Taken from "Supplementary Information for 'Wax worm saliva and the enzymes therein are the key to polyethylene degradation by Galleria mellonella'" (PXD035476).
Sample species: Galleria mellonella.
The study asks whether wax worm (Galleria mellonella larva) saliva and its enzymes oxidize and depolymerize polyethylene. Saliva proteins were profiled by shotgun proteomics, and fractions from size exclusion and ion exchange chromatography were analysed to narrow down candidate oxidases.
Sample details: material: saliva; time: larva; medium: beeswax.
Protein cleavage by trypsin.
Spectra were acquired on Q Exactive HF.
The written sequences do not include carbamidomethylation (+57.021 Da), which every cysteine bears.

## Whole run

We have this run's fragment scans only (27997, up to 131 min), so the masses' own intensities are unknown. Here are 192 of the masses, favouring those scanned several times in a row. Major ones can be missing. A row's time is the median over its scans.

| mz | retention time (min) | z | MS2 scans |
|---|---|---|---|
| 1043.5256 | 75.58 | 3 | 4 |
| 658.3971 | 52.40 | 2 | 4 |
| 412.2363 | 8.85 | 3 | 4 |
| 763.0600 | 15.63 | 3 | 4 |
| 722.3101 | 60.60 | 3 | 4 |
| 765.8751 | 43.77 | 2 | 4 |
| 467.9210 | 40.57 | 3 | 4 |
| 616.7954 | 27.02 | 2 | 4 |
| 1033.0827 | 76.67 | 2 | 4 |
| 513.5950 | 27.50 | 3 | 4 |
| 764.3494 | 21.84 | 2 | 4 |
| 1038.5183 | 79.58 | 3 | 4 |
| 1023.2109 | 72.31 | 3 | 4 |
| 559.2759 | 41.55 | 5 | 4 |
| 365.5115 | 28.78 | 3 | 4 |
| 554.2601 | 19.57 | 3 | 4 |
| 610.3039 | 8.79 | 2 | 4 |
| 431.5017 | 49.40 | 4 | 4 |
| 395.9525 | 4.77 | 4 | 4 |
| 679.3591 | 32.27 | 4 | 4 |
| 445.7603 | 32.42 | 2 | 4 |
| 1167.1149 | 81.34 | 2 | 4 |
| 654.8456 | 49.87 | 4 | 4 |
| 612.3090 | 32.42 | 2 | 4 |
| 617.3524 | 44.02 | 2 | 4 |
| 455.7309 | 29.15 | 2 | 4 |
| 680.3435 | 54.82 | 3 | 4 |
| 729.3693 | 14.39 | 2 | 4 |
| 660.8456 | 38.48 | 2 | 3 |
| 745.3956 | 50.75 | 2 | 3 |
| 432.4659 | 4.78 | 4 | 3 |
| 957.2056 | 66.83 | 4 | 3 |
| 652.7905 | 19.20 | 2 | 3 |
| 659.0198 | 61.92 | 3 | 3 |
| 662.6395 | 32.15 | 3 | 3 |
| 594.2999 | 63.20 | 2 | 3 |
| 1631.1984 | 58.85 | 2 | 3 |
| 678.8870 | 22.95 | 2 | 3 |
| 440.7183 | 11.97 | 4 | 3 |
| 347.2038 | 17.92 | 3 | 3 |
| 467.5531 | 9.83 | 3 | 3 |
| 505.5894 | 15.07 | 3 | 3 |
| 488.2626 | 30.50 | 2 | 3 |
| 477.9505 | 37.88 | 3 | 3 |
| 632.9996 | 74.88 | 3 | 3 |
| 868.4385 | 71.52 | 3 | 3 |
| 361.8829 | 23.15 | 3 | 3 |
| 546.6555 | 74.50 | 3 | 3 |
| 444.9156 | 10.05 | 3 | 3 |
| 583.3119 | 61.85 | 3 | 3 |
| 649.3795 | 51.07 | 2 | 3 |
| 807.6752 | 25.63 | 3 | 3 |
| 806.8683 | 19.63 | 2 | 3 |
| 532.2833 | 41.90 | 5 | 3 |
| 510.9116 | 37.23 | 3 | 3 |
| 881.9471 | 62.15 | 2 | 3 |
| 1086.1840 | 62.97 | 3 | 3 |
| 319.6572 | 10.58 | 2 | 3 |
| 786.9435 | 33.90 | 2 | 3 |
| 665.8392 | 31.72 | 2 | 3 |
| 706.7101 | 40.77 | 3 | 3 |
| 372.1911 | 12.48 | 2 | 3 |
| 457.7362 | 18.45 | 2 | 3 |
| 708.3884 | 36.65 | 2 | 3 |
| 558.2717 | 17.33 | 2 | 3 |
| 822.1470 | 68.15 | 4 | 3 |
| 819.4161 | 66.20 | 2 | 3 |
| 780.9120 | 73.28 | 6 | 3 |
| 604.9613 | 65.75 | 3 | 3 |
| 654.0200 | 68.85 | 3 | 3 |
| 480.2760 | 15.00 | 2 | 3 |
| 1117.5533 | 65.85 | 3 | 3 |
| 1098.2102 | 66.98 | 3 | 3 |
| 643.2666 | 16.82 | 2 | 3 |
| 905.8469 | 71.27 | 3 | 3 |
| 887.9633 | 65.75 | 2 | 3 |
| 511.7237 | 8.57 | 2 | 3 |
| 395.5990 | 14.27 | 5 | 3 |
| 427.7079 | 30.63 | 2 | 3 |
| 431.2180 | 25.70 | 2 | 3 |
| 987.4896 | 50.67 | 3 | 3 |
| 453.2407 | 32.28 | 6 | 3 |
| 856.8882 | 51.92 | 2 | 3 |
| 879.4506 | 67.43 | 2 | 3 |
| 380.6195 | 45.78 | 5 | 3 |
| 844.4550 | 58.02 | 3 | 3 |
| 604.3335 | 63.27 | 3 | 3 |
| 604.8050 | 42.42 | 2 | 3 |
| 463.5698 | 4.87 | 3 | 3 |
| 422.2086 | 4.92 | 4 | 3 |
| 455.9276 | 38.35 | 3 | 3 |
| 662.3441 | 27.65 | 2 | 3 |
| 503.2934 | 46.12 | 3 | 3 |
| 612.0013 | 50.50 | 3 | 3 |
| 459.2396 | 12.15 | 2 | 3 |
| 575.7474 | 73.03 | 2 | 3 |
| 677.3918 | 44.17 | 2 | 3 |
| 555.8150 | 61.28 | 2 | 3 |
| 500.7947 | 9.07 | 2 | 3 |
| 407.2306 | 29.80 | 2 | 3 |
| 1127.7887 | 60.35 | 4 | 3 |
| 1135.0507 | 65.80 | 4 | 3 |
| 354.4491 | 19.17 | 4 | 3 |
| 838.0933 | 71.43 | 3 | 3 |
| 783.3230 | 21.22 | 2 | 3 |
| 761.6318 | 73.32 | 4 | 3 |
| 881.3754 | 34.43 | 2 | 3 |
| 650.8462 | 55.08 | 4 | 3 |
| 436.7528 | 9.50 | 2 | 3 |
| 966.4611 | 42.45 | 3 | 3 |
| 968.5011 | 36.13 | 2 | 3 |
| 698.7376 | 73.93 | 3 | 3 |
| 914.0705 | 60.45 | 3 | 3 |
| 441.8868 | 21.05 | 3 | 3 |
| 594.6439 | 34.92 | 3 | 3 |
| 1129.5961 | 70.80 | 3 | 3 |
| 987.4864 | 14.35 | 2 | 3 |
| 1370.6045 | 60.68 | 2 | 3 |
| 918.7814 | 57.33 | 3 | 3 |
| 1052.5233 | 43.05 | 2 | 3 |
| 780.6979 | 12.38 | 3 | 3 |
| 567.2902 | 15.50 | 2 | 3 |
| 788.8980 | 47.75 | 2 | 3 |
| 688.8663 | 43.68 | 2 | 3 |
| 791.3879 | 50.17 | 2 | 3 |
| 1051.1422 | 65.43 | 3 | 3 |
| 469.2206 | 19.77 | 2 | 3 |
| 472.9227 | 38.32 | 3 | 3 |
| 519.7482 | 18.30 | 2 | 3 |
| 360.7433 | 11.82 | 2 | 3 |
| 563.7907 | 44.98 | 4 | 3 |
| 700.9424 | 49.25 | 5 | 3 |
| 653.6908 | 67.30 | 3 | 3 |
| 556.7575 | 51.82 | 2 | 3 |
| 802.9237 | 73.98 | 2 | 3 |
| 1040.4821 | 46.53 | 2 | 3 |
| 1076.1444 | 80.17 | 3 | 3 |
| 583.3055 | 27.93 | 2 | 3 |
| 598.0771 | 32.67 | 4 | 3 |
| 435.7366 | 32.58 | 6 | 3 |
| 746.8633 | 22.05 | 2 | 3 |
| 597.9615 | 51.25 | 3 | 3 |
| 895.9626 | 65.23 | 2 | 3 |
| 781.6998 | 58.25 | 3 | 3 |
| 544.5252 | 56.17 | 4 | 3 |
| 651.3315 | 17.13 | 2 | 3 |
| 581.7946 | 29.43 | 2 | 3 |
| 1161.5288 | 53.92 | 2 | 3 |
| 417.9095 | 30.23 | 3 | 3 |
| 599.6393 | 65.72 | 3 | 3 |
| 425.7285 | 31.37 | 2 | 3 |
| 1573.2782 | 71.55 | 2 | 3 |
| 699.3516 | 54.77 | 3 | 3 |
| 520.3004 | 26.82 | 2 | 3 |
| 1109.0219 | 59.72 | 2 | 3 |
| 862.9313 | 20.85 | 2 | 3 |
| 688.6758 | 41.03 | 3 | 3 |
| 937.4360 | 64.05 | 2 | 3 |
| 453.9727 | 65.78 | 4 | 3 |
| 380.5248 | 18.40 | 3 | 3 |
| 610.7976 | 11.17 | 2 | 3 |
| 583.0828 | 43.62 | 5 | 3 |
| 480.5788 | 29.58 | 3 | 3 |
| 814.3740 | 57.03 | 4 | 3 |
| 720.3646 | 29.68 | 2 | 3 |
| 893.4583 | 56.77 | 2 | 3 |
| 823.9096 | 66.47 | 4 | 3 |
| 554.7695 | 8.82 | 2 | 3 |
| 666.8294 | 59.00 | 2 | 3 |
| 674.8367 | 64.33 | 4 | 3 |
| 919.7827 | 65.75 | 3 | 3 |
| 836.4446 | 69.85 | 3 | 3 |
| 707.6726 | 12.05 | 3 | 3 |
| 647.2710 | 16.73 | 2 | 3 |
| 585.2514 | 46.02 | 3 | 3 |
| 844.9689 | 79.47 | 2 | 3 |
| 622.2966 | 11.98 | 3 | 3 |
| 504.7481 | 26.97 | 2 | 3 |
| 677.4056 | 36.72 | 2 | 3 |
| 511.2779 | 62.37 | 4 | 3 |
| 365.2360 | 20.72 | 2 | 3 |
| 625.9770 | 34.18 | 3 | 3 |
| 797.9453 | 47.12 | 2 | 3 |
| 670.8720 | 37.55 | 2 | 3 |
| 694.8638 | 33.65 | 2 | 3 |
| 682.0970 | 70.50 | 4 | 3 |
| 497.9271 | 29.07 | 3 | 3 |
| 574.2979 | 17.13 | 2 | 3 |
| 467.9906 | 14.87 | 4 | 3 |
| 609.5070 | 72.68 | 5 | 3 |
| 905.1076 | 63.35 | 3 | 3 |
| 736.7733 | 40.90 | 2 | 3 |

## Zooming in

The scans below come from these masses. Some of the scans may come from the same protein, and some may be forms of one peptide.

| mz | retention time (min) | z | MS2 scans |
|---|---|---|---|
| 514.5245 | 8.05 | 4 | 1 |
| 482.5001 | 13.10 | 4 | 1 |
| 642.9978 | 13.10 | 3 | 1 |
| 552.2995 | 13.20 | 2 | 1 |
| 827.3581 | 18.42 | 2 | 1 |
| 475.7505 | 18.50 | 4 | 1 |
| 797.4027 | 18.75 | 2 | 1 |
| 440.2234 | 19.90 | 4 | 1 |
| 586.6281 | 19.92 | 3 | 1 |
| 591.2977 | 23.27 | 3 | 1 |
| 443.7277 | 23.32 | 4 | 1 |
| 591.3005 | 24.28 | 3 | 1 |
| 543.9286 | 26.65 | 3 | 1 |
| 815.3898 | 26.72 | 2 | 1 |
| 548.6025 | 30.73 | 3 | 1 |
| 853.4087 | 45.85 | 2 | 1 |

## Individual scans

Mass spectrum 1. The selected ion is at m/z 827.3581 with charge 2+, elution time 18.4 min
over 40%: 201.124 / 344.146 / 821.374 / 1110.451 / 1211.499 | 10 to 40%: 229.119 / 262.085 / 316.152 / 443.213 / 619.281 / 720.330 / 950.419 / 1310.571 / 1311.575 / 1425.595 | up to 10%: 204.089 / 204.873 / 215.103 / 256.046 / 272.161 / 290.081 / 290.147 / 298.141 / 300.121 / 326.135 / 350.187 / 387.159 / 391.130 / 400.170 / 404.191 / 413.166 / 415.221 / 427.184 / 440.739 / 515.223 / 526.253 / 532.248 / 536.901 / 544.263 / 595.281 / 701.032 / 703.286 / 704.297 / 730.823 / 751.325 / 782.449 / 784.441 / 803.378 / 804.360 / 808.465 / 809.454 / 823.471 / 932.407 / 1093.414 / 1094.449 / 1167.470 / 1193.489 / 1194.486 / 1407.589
Fragment matches: 201.12 a2 | 215.10 int DV | 229.12 b2 | 262.09 int TC | 290.08 int CE | 290.15 y2 | 316.15 a3 | 326.14 b3-H2O | 344.15 b3 | 387.16 y3-NH3 | 391.13 int TCE | 404.19 y3 | 415.22 a4 | 443.21 b4 | 515.22 y4-NH3 | 526.25 b5-H2O | 532.25 y4 | 544.26 b5 | 619.28 y5 | 704.30 b6 | 720.33 y6 | 821.37 y7 | 932.41 y8-H2O | 950.42 y8 | 1093.41 y9-NH3 | 1110.45 y9 | 1193.49 y10-H2O | 1194.49 y10-H2O isotope | 1211.50 y10 | 1310.57 y11 | 1311.58 y11 isotope | 1407.59 y12-H2O | 1425.60 y12
Best hit: DIDVTCETTSQNDR - 0.99

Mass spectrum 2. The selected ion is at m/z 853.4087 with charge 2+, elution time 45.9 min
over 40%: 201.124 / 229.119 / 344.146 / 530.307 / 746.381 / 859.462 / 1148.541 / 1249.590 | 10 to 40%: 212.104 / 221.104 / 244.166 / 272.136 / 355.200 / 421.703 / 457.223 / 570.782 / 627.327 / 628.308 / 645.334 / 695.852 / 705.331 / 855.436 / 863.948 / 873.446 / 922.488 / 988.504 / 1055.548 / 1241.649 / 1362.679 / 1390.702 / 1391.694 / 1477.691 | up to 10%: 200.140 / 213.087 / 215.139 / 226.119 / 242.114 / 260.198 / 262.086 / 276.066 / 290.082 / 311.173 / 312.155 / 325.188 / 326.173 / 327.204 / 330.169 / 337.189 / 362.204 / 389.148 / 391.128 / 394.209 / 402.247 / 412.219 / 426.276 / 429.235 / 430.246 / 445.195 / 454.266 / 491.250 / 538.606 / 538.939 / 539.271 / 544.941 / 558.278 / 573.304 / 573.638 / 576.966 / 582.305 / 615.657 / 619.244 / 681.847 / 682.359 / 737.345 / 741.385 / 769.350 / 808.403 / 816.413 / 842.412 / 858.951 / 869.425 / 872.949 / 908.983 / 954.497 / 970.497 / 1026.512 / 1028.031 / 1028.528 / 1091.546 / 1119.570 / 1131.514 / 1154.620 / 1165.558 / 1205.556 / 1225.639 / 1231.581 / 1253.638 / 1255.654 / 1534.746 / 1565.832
Fragment matches: 201.12 a2 | 215.14 int IT | 229.12 b2 | 262.09 int TC | 290.08 int CE | 312.16 int N(deam)IT-H2O | 330.17 int N(deam)IT | 344.15 b3 | 391.13 int TCE | 402.25 y3 | 530.31 y4 | 558.28 b5 | 627.33 y5-H2O | 628.31 y5-NH3 | 645.33 y5 | 681.85 y11++ | 746.38 y6 | 859.46 y7 | 970.50 y8-H2O | 988.50 y8 | 1131.51 y9-NH3 | 1148.54 y9 | 1231.58 y10-H2O | 1249.59 y10 | 1362.68 y11 | 1477.69 y12
Best hit: DIN(deam)ITCEITDQNIR - 0.99

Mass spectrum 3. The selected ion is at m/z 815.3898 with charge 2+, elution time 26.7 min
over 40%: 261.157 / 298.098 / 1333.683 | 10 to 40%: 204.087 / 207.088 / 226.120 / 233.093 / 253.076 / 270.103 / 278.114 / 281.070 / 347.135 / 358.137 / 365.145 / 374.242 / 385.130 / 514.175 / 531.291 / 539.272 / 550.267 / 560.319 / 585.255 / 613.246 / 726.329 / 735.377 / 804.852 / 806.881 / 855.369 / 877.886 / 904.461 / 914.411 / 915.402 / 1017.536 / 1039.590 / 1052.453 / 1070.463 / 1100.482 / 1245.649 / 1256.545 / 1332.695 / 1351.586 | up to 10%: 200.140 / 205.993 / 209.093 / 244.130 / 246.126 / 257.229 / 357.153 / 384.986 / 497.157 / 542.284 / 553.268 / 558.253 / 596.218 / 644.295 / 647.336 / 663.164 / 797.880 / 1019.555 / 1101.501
Fragment matches: 244.13 y2-NH3 | 261.16 y2 | 270.10 a2 | 298.10 b2 | 374.24 y3 | 385.13 b3 | 514.18 b4 | 560.32 y4 | 613.25 b5 | 726.33 b6 | 735.38 y12++ | 806.88 prec-NH3++ | 855.37 b7 | 904.46 y7 | 1017.54 y8 | 1052.45 b9-H2O | 1070.46 b9 | 1245.65 y10 | 1256.55 b10 | 1332.70 y11
Best hit: CHSEVIEQSWLNK - 0.99

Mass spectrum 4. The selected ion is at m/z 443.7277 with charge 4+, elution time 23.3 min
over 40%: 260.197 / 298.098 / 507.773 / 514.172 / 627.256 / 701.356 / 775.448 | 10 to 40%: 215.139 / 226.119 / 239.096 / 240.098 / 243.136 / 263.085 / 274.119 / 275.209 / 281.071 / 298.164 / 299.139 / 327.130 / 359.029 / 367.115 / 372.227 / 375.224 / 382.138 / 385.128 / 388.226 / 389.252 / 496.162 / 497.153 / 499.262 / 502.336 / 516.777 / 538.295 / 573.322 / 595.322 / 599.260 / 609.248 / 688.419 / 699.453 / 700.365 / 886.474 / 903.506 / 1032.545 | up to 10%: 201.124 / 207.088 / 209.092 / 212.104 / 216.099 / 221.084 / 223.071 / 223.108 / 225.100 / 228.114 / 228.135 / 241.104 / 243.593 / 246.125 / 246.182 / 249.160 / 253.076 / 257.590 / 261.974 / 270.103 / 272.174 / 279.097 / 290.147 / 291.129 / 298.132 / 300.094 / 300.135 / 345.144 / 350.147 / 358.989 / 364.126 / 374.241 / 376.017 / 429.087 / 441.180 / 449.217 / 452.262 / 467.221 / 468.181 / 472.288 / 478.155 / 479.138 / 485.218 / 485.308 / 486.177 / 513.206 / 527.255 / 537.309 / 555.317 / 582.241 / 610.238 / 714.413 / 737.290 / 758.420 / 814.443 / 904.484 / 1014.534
Fragment matches: 207.09 int HS-H2O | 215.14 int EI-CO | 216.10 int QS | 225.10 int HS | 228.14 int LN | 243.14 int EI | 246.13 int SW-CO | 257.59 b4++ | 270.10 a2 | 274.12 int SW | 275.21 y2 | 298.10 b2 | 327.13 int EQS-H2O | 345.14 int EQS | 367.12 b3-H2O | 372.23 y3-NH3 | 385.13 b3 | 388.23 y6++ | 389.25 y3 | 452.26 y7++ | 485.31 y4-NH3 | 486.18 a4 | 496.16 b4-H2O | 502.34 y4 | 507.77 y8-H2O++ | 514.17 b4 | 516.78 y8++ | 573.32 y9++ | 599.26 a5 | 609.25 b5-H2O | 627.26 b5 | 688.42 y5 | 758.42 y6-NH3 | 775.45 y6 | 886.47 y7-NH3 | 903.51 y7 | 1014.53 y8-H2O | 1032.55 y8
Best hit: CHSEIIEQSWLNKK - 0.99

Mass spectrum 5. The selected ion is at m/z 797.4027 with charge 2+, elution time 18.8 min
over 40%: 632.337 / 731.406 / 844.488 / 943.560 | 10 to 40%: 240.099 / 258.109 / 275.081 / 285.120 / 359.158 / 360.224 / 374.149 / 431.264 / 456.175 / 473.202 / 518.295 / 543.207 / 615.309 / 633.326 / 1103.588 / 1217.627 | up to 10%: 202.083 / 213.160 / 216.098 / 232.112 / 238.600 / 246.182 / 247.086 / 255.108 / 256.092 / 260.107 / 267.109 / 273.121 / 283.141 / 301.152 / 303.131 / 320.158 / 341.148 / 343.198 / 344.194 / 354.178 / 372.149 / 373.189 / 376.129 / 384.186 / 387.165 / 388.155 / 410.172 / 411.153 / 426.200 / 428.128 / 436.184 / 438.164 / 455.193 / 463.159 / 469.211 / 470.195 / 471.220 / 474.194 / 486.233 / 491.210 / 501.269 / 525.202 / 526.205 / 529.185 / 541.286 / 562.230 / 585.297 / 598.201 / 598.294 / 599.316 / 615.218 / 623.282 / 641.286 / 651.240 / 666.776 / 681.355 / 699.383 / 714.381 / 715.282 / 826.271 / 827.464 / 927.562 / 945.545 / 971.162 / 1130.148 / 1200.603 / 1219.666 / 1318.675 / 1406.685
Fragment matches: 202.08 int NS | 213.16 int VI | 216.10 int TN | 232.11 int CV-CO | 246.18 y2 | 247.09 int NC-CO | 255.11 int NSA-H2O | 258.11 b3-H2O | 260.11 int CV | 273.12 int NSA | 275.08 int NC | 283.14 int VNS-H2O | 285.12 int STN-H2O | 301.15 int VNS | 303.13 int STN | 343.20 y3-NH3 | 359.16 b4-H2O | 360.22 y3 | 373.19 int CVI | 374.15 int NCV | 376.13 int TNC | 387.17 int NSAN | 431.26 y4 | 463.16 int STNC | 473.20 b5-H2O | 491.21 b5 | 501.27 y5-NH3 | 518.30 y5 | 615.31 y6-NH3 | 632.34 y6 | 651.24 b6 | 714.38 y7-NH3 | 731.41 y7 | 827.46 y8-NH3 | 844.49 y8 | 943.56 y9 | 1103.59 y10 | 1200.60 y11-NH3 | 1217.63 y11 | 1318.68 y12
Best hit: STSTNCVIVNSANVK - 0.99

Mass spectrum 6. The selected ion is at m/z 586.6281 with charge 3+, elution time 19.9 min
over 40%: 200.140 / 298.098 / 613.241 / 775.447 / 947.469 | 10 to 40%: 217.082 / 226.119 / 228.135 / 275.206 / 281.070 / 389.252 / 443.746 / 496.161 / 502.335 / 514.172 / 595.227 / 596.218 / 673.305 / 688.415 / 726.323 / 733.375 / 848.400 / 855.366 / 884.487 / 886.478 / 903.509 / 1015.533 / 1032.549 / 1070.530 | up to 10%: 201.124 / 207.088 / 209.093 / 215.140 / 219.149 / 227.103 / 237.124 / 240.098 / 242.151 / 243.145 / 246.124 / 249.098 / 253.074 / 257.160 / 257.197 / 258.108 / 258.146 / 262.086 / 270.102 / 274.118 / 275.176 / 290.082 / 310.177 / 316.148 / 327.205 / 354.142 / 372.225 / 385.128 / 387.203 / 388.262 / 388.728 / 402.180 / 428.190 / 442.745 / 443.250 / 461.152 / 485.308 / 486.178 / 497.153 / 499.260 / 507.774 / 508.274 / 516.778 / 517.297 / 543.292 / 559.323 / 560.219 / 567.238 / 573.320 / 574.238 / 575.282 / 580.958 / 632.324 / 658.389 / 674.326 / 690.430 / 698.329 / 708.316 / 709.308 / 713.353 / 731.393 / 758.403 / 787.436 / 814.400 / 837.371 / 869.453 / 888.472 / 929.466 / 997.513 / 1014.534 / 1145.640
Against scan 3, the neutral mass is about 128.10 Da heavier. Recurring here: scan 3's b2, b3, b4, b5, b6 and b7. Moved by the same mass: that scan's y2 to 389.25 (y3 here), y3 to 502.34 (y4 here), y4 to 688.42 (y5 here), y7 to 1032.55 (y8 here), y8 to 1145.64 (y9 here).
Fragment matches: 200.14 int LN-CO | 217.08 int SE | 228.14 int LN | 240.10 int EQ-H2O | 243.15 int NK | 246.12 int SW-CO | 257.20 y2-H2O | 258.11 int EQ | 270.10 a2 | 274.12 int SW | 275.21 y2 | 298.10 b2 | 316.15 int SEV | 354.14 int HSE | 372.23 y3-NH3 | 385.13 b3 | 387.20 int SWL | 389.25 y3 | 402.18 int QSW | 428.19 b7++ | 443.25 y7-H2O++ | 443.75 y7-NH3++ | 485.31 y4-NH3 | 486.18 a4 | 496.16 b4-H2O | 502.34 y4 | 507.77 y8-H2O++ | 508.27 y8-H2O++ isotope | 514.17 b4 | 516.78 y8++ | 573.32 y9++ | 595.23 b5-H2O | 613.24 b5 | 688.42 y5 | 698.33 a6 | 708.32 b6-H2O | 726.32 b6 | 775.45 y6 | 855.37 b7 | 886.48 y7-NH3 | 903.51 y7 | 1014.53 y8-H2O | 1032.55 y8 | 1145.64 y9
Best hit: CHSEVIEQSWLNKK - 0.99

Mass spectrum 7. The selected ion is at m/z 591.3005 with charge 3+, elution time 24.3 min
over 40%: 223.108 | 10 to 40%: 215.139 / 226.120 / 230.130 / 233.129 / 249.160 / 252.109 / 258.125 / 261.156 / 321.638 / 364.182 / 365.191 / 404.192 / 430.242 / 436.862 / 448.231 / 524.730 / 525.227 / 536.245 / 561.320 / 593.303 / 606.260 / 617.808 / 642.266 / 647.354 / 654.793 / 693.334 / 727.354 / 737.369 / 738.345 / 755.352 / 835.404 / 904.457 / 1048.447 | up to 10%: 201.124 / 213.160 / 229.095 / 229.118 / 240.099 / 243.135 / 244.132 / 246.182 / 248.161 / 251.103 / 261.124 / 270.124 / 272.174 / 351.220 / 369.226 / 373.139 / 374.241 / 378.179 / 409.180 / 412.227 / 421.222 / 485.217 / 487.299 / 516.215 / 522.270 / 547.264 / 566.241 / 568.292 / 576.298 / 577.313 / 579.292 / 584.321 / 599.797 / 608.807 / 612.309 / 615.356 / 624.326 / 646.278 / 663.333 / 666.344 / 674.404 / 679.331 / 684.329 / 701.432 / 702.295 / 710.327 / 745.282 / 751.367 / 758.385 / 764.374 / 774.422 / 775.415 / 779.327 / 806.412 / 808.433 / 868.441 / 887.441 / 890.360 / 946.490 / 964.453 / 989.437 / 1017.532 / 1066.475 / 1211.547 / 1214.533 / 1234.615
Fragment matches: 244.13 y2-NH3 | 261.16 y2 | 321.64 b5++ | 374.24 y3 | 378.18 b6++ | 642.27 b5 | 647.35 y5 | 727.35 a6 | 755.35 b6 | 758.39 y6-NH3 | 775.42 y6 | 868.44 b7 | 887.44 y7-NH3 | 904.46 y7 | 1017.53 y8
Best hit: KCHSEIIEQSWLNK - 0.99
Probably co-isolated: HVGDLGNIEATSDGGVTK [z=3] - 248.16 y2 | 522.27 b5 | 576.30 y6 | 579.29 b6 | 663.33 y7 | 693.33 b7

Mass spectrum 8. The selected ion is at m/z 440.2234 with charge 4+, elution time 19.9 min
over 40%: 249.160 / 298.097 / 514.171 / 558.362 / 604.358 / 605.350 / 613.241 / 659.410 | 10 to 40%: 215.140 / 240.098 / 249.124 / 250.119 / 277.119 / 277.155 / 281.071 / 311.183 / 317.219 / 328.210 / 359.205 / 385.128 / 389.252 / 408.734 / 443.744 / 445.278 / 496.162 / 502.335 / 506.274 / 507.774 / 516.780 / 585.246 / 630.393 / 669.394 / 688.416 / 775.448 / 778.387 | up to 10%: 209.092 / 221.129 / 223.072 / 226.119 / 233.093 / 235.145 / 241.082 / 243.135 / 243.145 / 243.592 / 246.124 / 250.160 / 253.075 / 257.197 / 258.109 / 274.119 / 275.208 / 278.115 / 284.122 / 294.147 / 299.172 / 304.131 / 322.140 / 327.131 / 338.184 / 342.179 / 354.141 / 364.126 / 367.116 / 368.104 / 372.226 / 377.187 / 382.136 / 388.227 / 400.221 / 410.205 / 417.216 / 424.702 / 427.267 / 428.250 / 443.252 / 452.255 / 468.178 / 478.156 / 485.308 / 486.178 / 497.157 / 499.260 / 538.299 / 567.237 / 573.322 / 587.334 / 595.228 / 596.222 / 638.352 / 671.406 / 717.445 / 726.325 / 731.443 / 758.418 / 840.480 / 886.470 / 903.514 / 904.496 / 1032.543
Same neutral mass as scan 6, at another charge and at about the same time. The peaks in common include scan 6's y3, y4, y5, y6, y7, y8, y8++ and y9++.
Fragment matches: 257.20 y2-H2O | 275.21 y2 | 298.10 b2 | 354.14 int HSE | 367.12 b3-H2O | 372.23 y3-NH3 | 385.13 b3 | 388.23 y6++ | 389.25 y3 | 443.25 y7-H2O++ | 443.74 y7-NH3++ | 452.26 y7++ | 485.31 y4-NH3 | 486.18 a4 | 496.16 b4-H2O | 502.34 y4 | 507.77 y8-H2O++ | 514.17 b4 | 516.78 y8++ | 573.32 y9++ | 585.25 a5 | 595.23 b5-H2O | 613.24 b5 | 688.42 y5 | 726.33 b6 | 758.42 y6-NH3 | 775.45 y6 | 886.47 y7-NH3 | 903.51 y7 | 1032.54 y8
Best hit: CHSEVIEQSWLNKK - 0.99

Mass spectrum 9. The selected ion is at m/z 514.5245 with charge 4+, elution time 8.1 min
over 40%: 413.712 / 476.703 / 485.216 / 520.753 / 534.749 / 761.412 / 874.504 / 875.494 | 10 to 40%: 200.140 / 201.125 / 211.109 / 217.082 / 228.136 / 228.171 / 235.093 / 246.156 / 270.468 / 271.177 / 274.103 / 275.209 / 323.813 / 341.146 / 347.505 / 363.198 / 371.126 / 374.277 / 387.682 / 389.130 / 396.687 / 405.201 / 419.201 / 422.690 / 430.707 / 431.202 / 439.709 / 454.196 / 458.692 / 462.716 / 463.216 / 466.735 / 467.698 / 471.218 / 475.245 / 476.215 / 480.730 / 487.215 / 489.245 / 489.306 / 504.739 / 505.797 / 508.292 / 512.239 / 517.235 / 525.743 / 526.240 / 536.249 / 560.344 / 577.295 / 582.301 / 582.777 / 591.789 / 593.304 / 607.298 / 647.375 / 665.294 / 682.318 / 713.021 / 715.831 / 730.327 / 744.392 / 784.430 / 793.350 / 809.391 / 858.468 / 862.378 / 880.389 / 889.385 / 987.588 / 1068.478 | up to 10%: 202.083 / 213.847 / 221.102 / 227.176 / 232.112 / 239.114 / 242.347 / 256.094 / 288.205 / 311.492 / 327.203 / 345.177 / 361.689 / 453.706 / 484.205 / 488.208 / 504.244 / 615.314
Fragment matches: 256.09 int SAD-H2O | 270.47 b8+++ | 274.10 int SAD | 275.21 y2 | 323.81 b9+++ | 327.20 int KPT | 374.28 y3 | 396.69 b8-NH3++ | 405.20 b8++ | 476.22 b9-H2O++ | 476.70 b9-NH3++ | 485.22 b9++ | 487.22 int PTSSN | 489.31 y4 | 525.74 b10-H2O++ | 526.24 b10-NH3++ | 534.75 b10++ | 560.34 y5 | 582.78 b11-NH3++ | 647.38 y6 | 744.39 y7-NH3 | 761.41 y7 | 809.39 b8 | 874.50 y8 | 987.59 y9
Best hit: HGKPTSSNCVILNSADVKK - 0.99

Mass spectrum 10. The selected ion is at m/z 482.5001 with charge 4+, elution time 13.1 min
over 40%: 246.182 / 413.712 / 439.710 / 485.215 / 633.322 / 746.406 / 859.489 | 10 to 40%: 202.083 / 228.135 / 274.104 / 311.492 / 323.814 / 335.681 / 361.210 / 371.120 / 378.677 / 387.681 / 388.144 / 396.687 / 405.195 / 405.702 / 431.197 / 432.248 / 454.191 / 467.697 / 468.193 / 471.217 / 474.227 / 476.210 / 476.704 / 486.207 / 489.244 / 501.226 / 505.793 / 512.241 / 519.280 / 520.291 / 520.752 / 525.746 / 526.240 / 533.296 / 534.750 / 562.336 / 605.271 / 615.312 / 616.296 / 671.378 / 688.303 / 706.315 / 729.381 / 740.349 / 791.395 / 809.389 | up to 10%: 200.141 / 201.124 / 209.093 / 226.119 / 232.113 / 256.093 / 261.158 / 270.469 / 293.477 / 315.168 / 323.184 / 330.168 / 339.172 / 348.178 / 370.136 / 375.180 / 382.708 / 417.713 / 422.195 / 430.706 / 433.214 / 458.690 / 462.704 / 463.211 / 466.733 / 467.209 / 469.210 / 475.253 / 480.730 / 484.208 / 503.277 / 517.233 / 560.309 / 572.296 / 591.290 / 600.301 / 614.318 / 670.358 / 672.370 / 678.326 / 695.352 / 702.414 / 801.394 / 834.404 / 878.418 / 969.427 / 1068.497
Compared with scan 9, the neutral mass is about 128.10 Da lighter. Shared peaks include that scan's b8, b8++, b8+++, b9++, b9+++ and b10++. Moved by the same mass: that scan's y3 to 246.18 (y2 here), y4 to 361.21 (y3 here), y5 to 432.25 (y4 here), y6 to 519.28 (y5 here), y7 to 633.32 (y6 here).
Fragment matches: 200.14 int LN-CO | 202.08 int SN | 228.14 int LN | 246.18 y2 | 256.09 int SAD-H2O | 270.47 b8+++ | 274.10 int SAD | 315.17 int LNS | 323.18 b3 | 323.81 b9+++ | 339.17 b7-H2O++ | 348.18 b7++ | 361.21 y3 | 396.69 b8-NH3++ | 405.20 b8++ | 432.25 y4 | 476.21 b9-H2O++ | 476.70 b9-NH3++ | 485.22 b9++ | 503.28 b5-H2O | 519.28 y5 | 525.75 b10-H2O++ | 526.24 b10-NH3++ | 534.75 b10++ | 591.29 b11++ | 615.31 y6-H2O | 616.30 y6-NH3 | 633.32 y6 | 678.33 b7-NH3 | 695.35 b7 | 729.38 y7-NH3 | 746.41 y7 | 809.39 b8 | 859.49 y8 | 969.43 b9 | 1068.50 b10
Best hit: HGKPTSSNCVILNSADVK - 0.99

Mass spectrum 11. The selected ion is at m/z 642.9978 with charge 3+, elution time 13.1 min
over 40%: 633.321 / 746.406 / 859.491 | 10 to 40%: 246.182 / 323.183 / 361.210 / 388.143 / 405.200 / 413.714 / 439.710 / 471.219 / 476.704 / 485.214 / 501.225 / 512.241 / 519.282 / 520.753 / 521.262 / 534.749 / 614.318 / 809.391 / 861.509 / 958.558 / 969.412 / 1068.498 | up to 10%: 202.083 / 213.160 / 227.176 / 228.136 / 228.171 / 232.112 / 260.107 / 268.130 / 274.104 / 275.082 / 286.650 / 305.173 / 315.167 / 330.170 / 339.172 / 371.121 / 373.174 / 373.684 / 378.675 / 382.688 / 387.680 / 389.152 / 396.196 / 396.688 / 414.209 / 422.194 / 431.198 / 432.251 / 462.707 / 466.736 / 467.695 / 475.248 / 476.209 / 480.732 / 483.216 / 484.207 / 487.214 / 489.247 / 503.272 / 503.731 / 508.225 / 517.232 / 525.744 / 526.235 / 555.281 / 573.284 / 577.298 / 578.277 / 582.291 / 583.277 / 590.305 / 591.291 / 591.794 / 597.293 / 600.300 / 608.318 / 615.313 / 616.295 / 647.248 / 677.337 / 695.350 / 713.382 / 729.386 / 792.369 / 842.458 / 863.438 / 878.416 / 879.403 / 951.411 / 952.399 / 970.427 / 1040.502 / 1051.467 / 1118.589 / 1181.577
The same neutral mass as scan 10, at another charge and at about the same time. Shared peaks include that scan's b11++, y2, y3, y4, y5, y6, y7 and y8.
Fragment matches: 202.08 int SN | 213.16 int VI | 227.18 int IL | 228.14 int LN | 228.17 y2-H2O | 232.11 int CV-CO | 246.18 y2 | 260.11 int CV | 274.10 int SAD | 275.08 int NC | 305.17 b3-H2O | 315.17 int LNS | 323.18 b3 | 339.17 b7-H2O++ | 361.21 y3 | 373.17 int PTSS | 396.20 b8-H2O++ | 396.69 b8-NH3++ | 405.20 b8++ | 432.25 y4 | 476.21 b9-H2O++ | 476.70 b9-NH3++ | 485.21 b9++ | 487.21 int PTSSN | 503.27 b5-H2O | 519.28 y5 | 525.74 b10-H2O++ | 526.24 b10-NH3++ | 534.75 b10++ | 582.29 b11-H2O++ | 590.31 b6-H2O | 591.29 b11++ | 591.79 b11++ isotope | 608.32 b6 | 615.31 y6-H2O | 616.30 y6-NH3 | 633.32 y6 | 647.25 int PTSSNC | 677.34 b7-H2O | 695.35 b7 | 729.39 y7-NH3 | 746.41 y7 | 792.37 b8-NH3 | 809.39 b8 | 842.46 y8-NH3 | 859.49 y8 | 951.41 b9-H2O | 952.40 b9-NH3 | 958.56 y9 | 1040.50 a10 | 1051.47 b10-NH3 | 1068.50 b10 | 1118.59 y10 | 1181.58 b11
Best hit: HGKPTSSNCVILNSADVK - 0.99

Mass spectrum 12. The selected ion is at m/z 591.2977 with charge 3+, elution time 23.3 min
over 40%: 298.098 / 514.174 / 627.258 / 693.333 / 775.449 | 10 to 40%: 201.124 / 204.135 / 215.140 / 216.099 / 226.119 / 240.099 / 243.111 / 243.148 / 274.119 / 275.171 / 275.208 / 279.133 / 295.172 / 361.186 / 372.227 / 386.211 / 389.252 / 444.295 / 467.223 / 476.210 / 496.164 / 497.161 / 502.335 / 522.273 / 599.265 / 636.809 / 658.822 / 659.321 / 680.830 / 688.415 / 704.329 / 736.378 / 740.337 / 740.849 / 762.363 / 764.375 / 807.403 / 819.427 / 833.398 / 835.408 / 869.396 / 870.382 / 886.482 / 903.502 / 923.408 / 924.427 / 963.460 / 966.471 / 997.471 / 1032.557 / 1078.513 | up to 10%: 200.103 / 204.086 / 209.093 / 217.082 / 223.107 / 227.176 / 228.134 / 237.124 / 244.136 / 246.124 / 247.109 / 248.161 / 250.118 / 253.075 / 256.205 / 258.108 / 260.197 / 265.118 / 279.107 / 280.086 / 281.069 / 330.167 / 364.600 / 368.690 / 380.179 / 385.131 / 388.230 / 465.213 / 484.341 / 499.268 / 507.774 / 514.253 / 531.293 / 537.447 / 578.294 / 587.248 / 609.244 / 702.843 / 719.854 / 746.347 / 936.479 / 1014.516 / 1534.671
The same neutral mass as scan 4, at another charge and at about the same time. The peaks in common include that scan's y2, y3, y4, y5, y6, y6++, y7 and y8.
Fragment matches: 275.21 y2 | 280.09 b2-H2O | 298.10 b2 | 330.17 int SEI | 372.23 y3-NH3 | 385.13 b3 | 388.23 y6++ | 389.25 y3 | 467.22 int HSEI | 496.16 b4-H2O | 502.34 y4 | 507.77 y8-H2O++ | 514.17 b4 | 599.27 a5 | 609.24 b5-H2O | 627.26 b5 | 688.42 y5 | 740.34 b6 | 775.45 y6 | 869.40 b7 | 886.48 y7-NH3 | 903.50 y7 | 1032.56 y8
Best hit: CHSEIIEQSWLNKK - 0.99

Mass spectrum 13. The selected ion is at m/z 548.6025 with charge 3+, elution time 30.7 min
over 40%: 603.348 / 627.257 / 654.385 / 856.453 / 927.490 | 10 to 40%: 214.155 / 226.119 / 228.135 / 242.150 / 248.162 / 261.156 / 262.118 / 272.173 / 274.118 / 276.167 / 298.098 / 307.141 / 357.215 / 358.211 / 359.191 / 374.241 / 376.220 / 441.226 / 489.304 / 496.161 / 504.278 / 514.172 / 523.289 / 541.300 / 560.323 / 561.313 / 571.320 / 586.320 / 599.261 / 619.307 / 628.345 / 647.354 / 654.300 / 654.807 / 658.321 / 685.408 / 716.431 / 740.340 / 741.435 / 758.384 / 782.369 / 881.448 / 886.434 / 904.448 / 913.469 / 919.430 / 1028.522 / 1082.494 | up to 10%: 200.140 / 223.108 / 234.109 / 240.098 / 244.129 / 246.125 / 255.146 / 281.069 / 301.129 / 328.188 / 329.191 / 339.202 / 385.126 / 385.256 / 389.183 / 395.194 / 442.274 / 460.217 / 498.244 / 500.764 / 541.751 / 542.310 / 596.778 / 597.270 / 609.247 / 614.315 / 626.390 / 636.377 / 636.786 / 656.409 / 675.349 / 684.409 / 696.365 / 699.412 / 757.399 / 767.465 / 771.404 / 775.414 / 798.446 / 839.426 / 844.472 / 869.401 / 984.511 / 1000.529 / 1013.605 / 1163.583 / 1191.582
Compared with scan 12, this peptide measures about 128.09 Da lighter. Recurring here: scan 12's b2, b3, b4, b5 and b6. Shifted by that mass: that scan's y4 to 374.24 (y3 here), y5 to 560.32 (y4 here), y6 to 647.35 (y5 here), y7 to 775.41 (y6 here).
Fragment matches: 244.13 y2-NH3 | 261.16 y2 | 298.10 b2 | 357.22 y3-NH3 | 374.24 y3 | 385.13 b3 | 496.16 b4-H2O | 500.76 y8-NH3++ | 514.17 b4 | 542.31 y4-H2O | 560.32 y4 | 599.26 a5 | 609.25 b5-H2O | 627.26 b5 | 647.35 y5 | 740.34 b6 | 757.40 y6-H2O | 758.38 y6-NH3 | 775.41 y6 | 886.43 y7-H2O | 904.45 y7
Best hit: CHSEIIEQSWLNK - 0.99

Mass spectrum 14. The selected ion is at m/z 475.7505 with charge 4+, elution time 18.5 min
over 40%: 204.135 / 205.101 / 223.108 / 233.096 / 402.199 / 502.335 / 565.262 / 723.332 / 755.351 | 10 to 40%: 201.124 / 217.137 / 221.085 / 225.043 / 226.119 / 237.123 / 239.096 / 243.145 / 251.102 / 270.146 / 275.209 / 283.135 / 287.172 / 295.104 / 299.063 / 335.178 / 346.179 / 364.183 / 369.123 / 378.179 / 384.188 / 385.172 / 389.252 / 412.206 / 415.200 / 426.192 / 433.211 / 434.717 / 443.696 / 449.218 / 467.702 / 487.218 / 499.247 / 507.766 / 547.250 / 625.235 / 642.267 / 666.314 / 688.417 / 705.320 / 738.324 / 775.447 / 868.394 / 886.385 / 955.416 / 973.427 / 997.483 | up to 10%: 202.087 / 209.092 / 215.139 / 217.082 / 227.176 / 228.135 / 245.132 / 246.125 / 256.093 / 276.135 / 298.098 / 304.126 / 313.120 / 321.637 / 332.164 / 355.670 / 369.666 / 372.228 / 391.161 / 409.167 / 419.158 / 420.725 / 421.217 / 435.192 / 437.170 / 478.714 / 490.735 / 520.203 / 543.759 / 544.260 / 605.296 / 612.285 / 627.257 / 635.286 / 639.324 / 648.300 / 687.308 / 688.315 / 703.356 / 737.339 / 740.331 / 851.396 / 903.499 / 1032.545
Against scan 4, the neutral mass is about 128.09 Da heavier. Shared peaks include that scan's y2, y3, y4, y5, y6, y7 and y8. Moved by the same mass, divided by the ion's charge: that scan's b2 to 426.19 (b3 here), b4 to 642.27 (b5 here), b4++ to 321.64 (b5++ here), b5 to 755.35 (b6 here).
Fragment matches: 275.21 y2 | 313.12 b5-NH3++ | 321.64 b5++ | 369.67 b6-NH3++ | 372.23 y3-NH3 | 378.18 b6++ | 389.25 y3 | 409.17 b3-NH3 | 426.19 b3 | 434.72 b7++ | 490.74 b8-NH3++ | 499.25 b8++ | 502.34 y4 | 507.77 y8-H2O++ | 625.24 b5-NH3 | 642.27 b5 | 688.42 y5 | 737.34 b6-H2O | 738.32 b6-NH3 | 755.35 b6 | 775.45 y6 | 903.50 y7 | 997.48 b8 | 1032.55 y8
Best hit: KCHSEIIEQSWLNKK - 0.99

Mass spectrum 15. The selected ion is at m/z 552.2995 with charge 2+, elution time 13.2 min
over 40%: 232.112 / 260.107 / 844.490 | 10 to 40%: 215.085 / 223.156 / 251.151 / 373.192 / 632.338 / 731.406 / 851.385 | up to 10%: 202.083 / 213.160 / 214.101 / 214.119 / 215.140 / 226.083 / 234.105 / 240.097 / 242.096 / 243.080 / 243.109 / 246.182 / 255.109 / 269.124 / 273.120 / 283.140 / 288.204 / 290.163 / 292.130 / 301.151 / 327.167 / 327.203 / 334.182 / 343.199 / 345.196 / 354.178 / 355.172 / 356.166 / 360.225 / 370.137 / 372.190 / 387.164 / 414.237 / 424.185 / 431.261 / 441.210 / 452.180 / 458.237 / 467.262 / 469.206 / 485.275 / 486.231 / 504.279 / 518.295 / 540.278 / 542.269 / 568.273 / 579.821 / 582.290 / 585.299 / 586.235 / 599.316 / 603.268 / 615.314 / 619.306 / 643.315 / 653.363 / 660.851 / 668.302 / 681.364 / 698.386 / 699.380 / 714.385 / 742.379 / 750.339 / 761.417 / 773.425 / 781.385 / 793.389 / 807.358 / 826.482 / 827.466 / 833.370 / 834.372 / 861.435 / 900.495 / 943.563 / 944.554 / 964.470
Against scan 5, the neutral mass is about 490.21 Da lighter. Shared peaks include scan 5's y2, y3, y4, y5, y6, y7, y8 and y9.
Fragment matches: 202.08 int NS | 213.16 int VI | 214.12 int VN | 232.11 a2 | 242.10 b2-H2O | 246.18 y2 | 255.11 int NSA-H2O | 260.11 b2 | 273.12 int NSA | 283.14 int VNS-H2O | 301.15 int VNS | 327.20 int IVN | 343.20 y3-NH3 | 345.20 a3 | 360.23 y3 | 372.19 int VNSA | 373.19 b3 | 387.16 int NSAN | 414.24 y4-NH3 | 431.26 y4 | 518.30 y5 | 615.31 y6-NH3 | 632.34 y6 | 714.39 y7-NH3 | 731.41 y7 | 826.48 y8-H2O | 827.47 y8-NH3 | 844.49 y8 | 943.56 y9
Best hit: CVIVNSANVK - 0.99

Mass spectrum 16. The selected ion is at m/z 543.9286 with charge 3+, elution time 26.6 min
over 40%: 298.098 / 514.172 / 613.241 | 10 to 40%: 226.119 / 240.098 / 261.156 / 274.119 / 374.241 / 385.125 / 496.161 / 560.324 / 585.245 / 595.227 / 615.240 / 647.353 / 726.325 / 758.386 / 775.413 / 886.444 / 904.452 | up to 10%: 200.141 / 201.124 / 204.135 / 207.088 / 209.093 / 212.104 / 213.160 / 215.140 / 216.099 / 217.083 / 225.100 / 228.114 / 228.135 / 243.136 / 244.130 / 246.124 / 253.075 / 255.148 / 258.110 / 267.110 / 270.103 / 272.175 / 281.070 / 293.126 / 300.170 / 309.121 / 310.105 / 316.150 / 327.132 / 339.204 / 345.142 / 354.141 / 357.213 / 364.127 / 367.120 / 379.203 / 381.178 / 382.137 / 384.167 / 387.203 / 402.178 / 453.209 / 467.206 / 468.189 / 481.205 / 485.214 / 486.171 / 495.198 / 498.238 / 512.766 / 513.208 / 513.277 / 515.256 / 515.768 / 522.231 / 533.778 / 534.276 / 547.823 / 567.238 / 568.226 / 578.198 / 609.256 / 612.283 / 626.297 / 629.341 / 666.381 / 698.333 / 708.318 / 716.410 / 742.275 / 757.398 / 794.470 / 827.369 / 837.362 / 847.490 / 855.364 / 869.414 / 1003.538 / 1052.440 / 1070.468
The same neutral mass as scan 3, in a different charge state and at about the same time. Shared peaks include that scan's b5, b6, b7, b9, y2, y3, y4 and y7.
Fragment matches: 200.14 int LN-CO | 207.09 int HS-H2O | 213.16 int VI | 215.14 int IE-CO | 216.10 int QS | 217.08 int SE | 225.10 int HS | 228.14 int LN | 240.10 int EQ-H2O | 243.14 int IE | 244.13 y2-NH3 | 246.12 int SW-CO | 258.11 int EQ | 261.16 y2 | 270.10 a2 | 272.18 int WL-CO | 274.12 int SW | 298.10 b2 | 300.17 int WL | 316.15 int SEV | 327.13 int EQS-H2O | 345.14 int EQS | 354.14 int HSE | 357.21 y3-NH3 | 367.12 b3-H2O | 374.24 y3 | 379.20 y6-H2O++ | 384.17 int QSW-H2O | 385.13 b3 | 387.20 int SWL | 402.18 int QSW | 453.21 int HSEV | 496.16 b4-H2O | 514.17 b4 | 560.32 y4 | 585.25 a5 | 595.23 b5-H2O | 613.24 b5 | 629.34 y5-H2O | 647.35 y5 | 698.33 a6 | 708.32 b6-H2O | 726.33 b6 | 757.40 y6-H2O | 758.39 y6-NH3 | 775.41 y6 | 827.37 a7 | 837.36 b7-H2O | 855.36 b7 | 886.44 y7-H2O | 904.45 y7 | 1052.44 b9-H2O | 1070.47 b9
Best hit: CHSEVIEQSWLNK - 0.99

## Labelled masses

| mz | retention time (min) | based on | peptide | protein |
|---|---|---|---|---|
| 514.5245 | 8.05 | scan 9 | HGKPTSSNCVILNSADVKK | LOW QUALITY PROTEIN: uncharacterized protein LOC113519879 (A0ABM3MZ11) |
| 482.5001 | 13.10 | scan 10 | HGKPTSSNCVILNSADVK | LOW QUALITY PROTEIN: uncharacterized protein LOC113519879 (A0ABM3MZ11) |
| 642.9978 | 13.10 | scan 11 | HGKPTSSNCVILNSADVK | LOW QUALITY PROTEIN: uncharacterized protein LOC113519879 (A0ABM3MZ11) |
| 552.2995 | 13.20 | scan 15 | CVIVNSANVK | LOW QUALITY PROTEIN: uncharacterized protein LOC113519879 (A0ABM3MZ11) |
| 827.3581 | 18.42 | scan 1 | DIDVTCETTSQNDR | LOW QUALITY PROTEIN: uncharacterized protein LOC113519879 (A0ABM3MZ11) |
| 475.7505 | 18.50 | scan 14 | KCHSEIIEQSWLNKK | LOW QUALITY PROTEIN: uncharacterized protein LOC113519879 (A0ABM3MZ11) |
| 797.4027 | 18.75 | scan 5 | STSTNCVIVNSANVK | LOW QUALITY PROTEIN: uncharacterized protein LOC113519879 (A0ABM3MZ11) |
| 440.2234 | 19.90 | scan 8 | CHSEVIEQSWLNKK | LOW QUALITY PROTEIN: uncharacterized protein LOC113519879 (A0ABM3MZ11) |
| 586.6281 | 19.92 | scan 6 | CHSEVIEQSWLNKK | LOW QUALITY PROTEIN: uncharacterized protein LOC113519879 (A0ABM3MZ11) |
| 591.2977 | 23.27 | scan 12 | CHSEIIEQSWLNKK | LOW QUALITY PROTEIN: uncharacterized protein LOC113519879 (A0ABM3MZ11) |
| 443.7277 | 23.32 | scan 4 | CHSEIIEQSWLNKK | LOW QUALITY PROTEIN: uncharacterized protein LOC113519879 (A0ABM3MZ11) |
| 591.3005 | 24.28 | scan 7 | KCHSEIIEQSWLNK | LOW QUALITY PROTEIN: uncharacterized protein LOC113519879 (A0ABM3MZ11) |
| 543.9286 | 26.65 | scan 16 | CHSEVIEQSWLNK | LOW QUALITY PROTEIN: uncharacterized protein LOC113519879 (A0ABM3MZ11) |
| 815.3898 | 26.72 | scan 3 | CHSEVIEQSWLNK | LOW QUALITY PROTEIN: uncharacterized protein LOC113519879 (A0ABM3MZ11) |
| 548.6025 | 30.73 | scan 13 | CHSEIIEQSWLNK | LOW QUALITY PROTEIN: uncharacterized protein LOC113519879 (A0ABM3MZ11) |
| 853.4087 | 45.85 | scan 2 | DIN(deam)ITCEITDQNIR | LOW QUALITY PROTEIN: uncharacterized protein LOC113519879 (A0ABM3MZ11) |

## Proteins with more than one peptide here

- Scans 1, 2, 3, 4, 5, 6, 7, 8, 9, 10, 11, 12, 13, 14, 15 and 16: 12 peptides of LOW QUALITY PROTEIN: uncharacterized protein LOC113519879 (LOC113519879, A0ABM3MZ11). These scans cover residues 819-832, 924-938, 954-967 and 1042-1088 of its 3925 residues.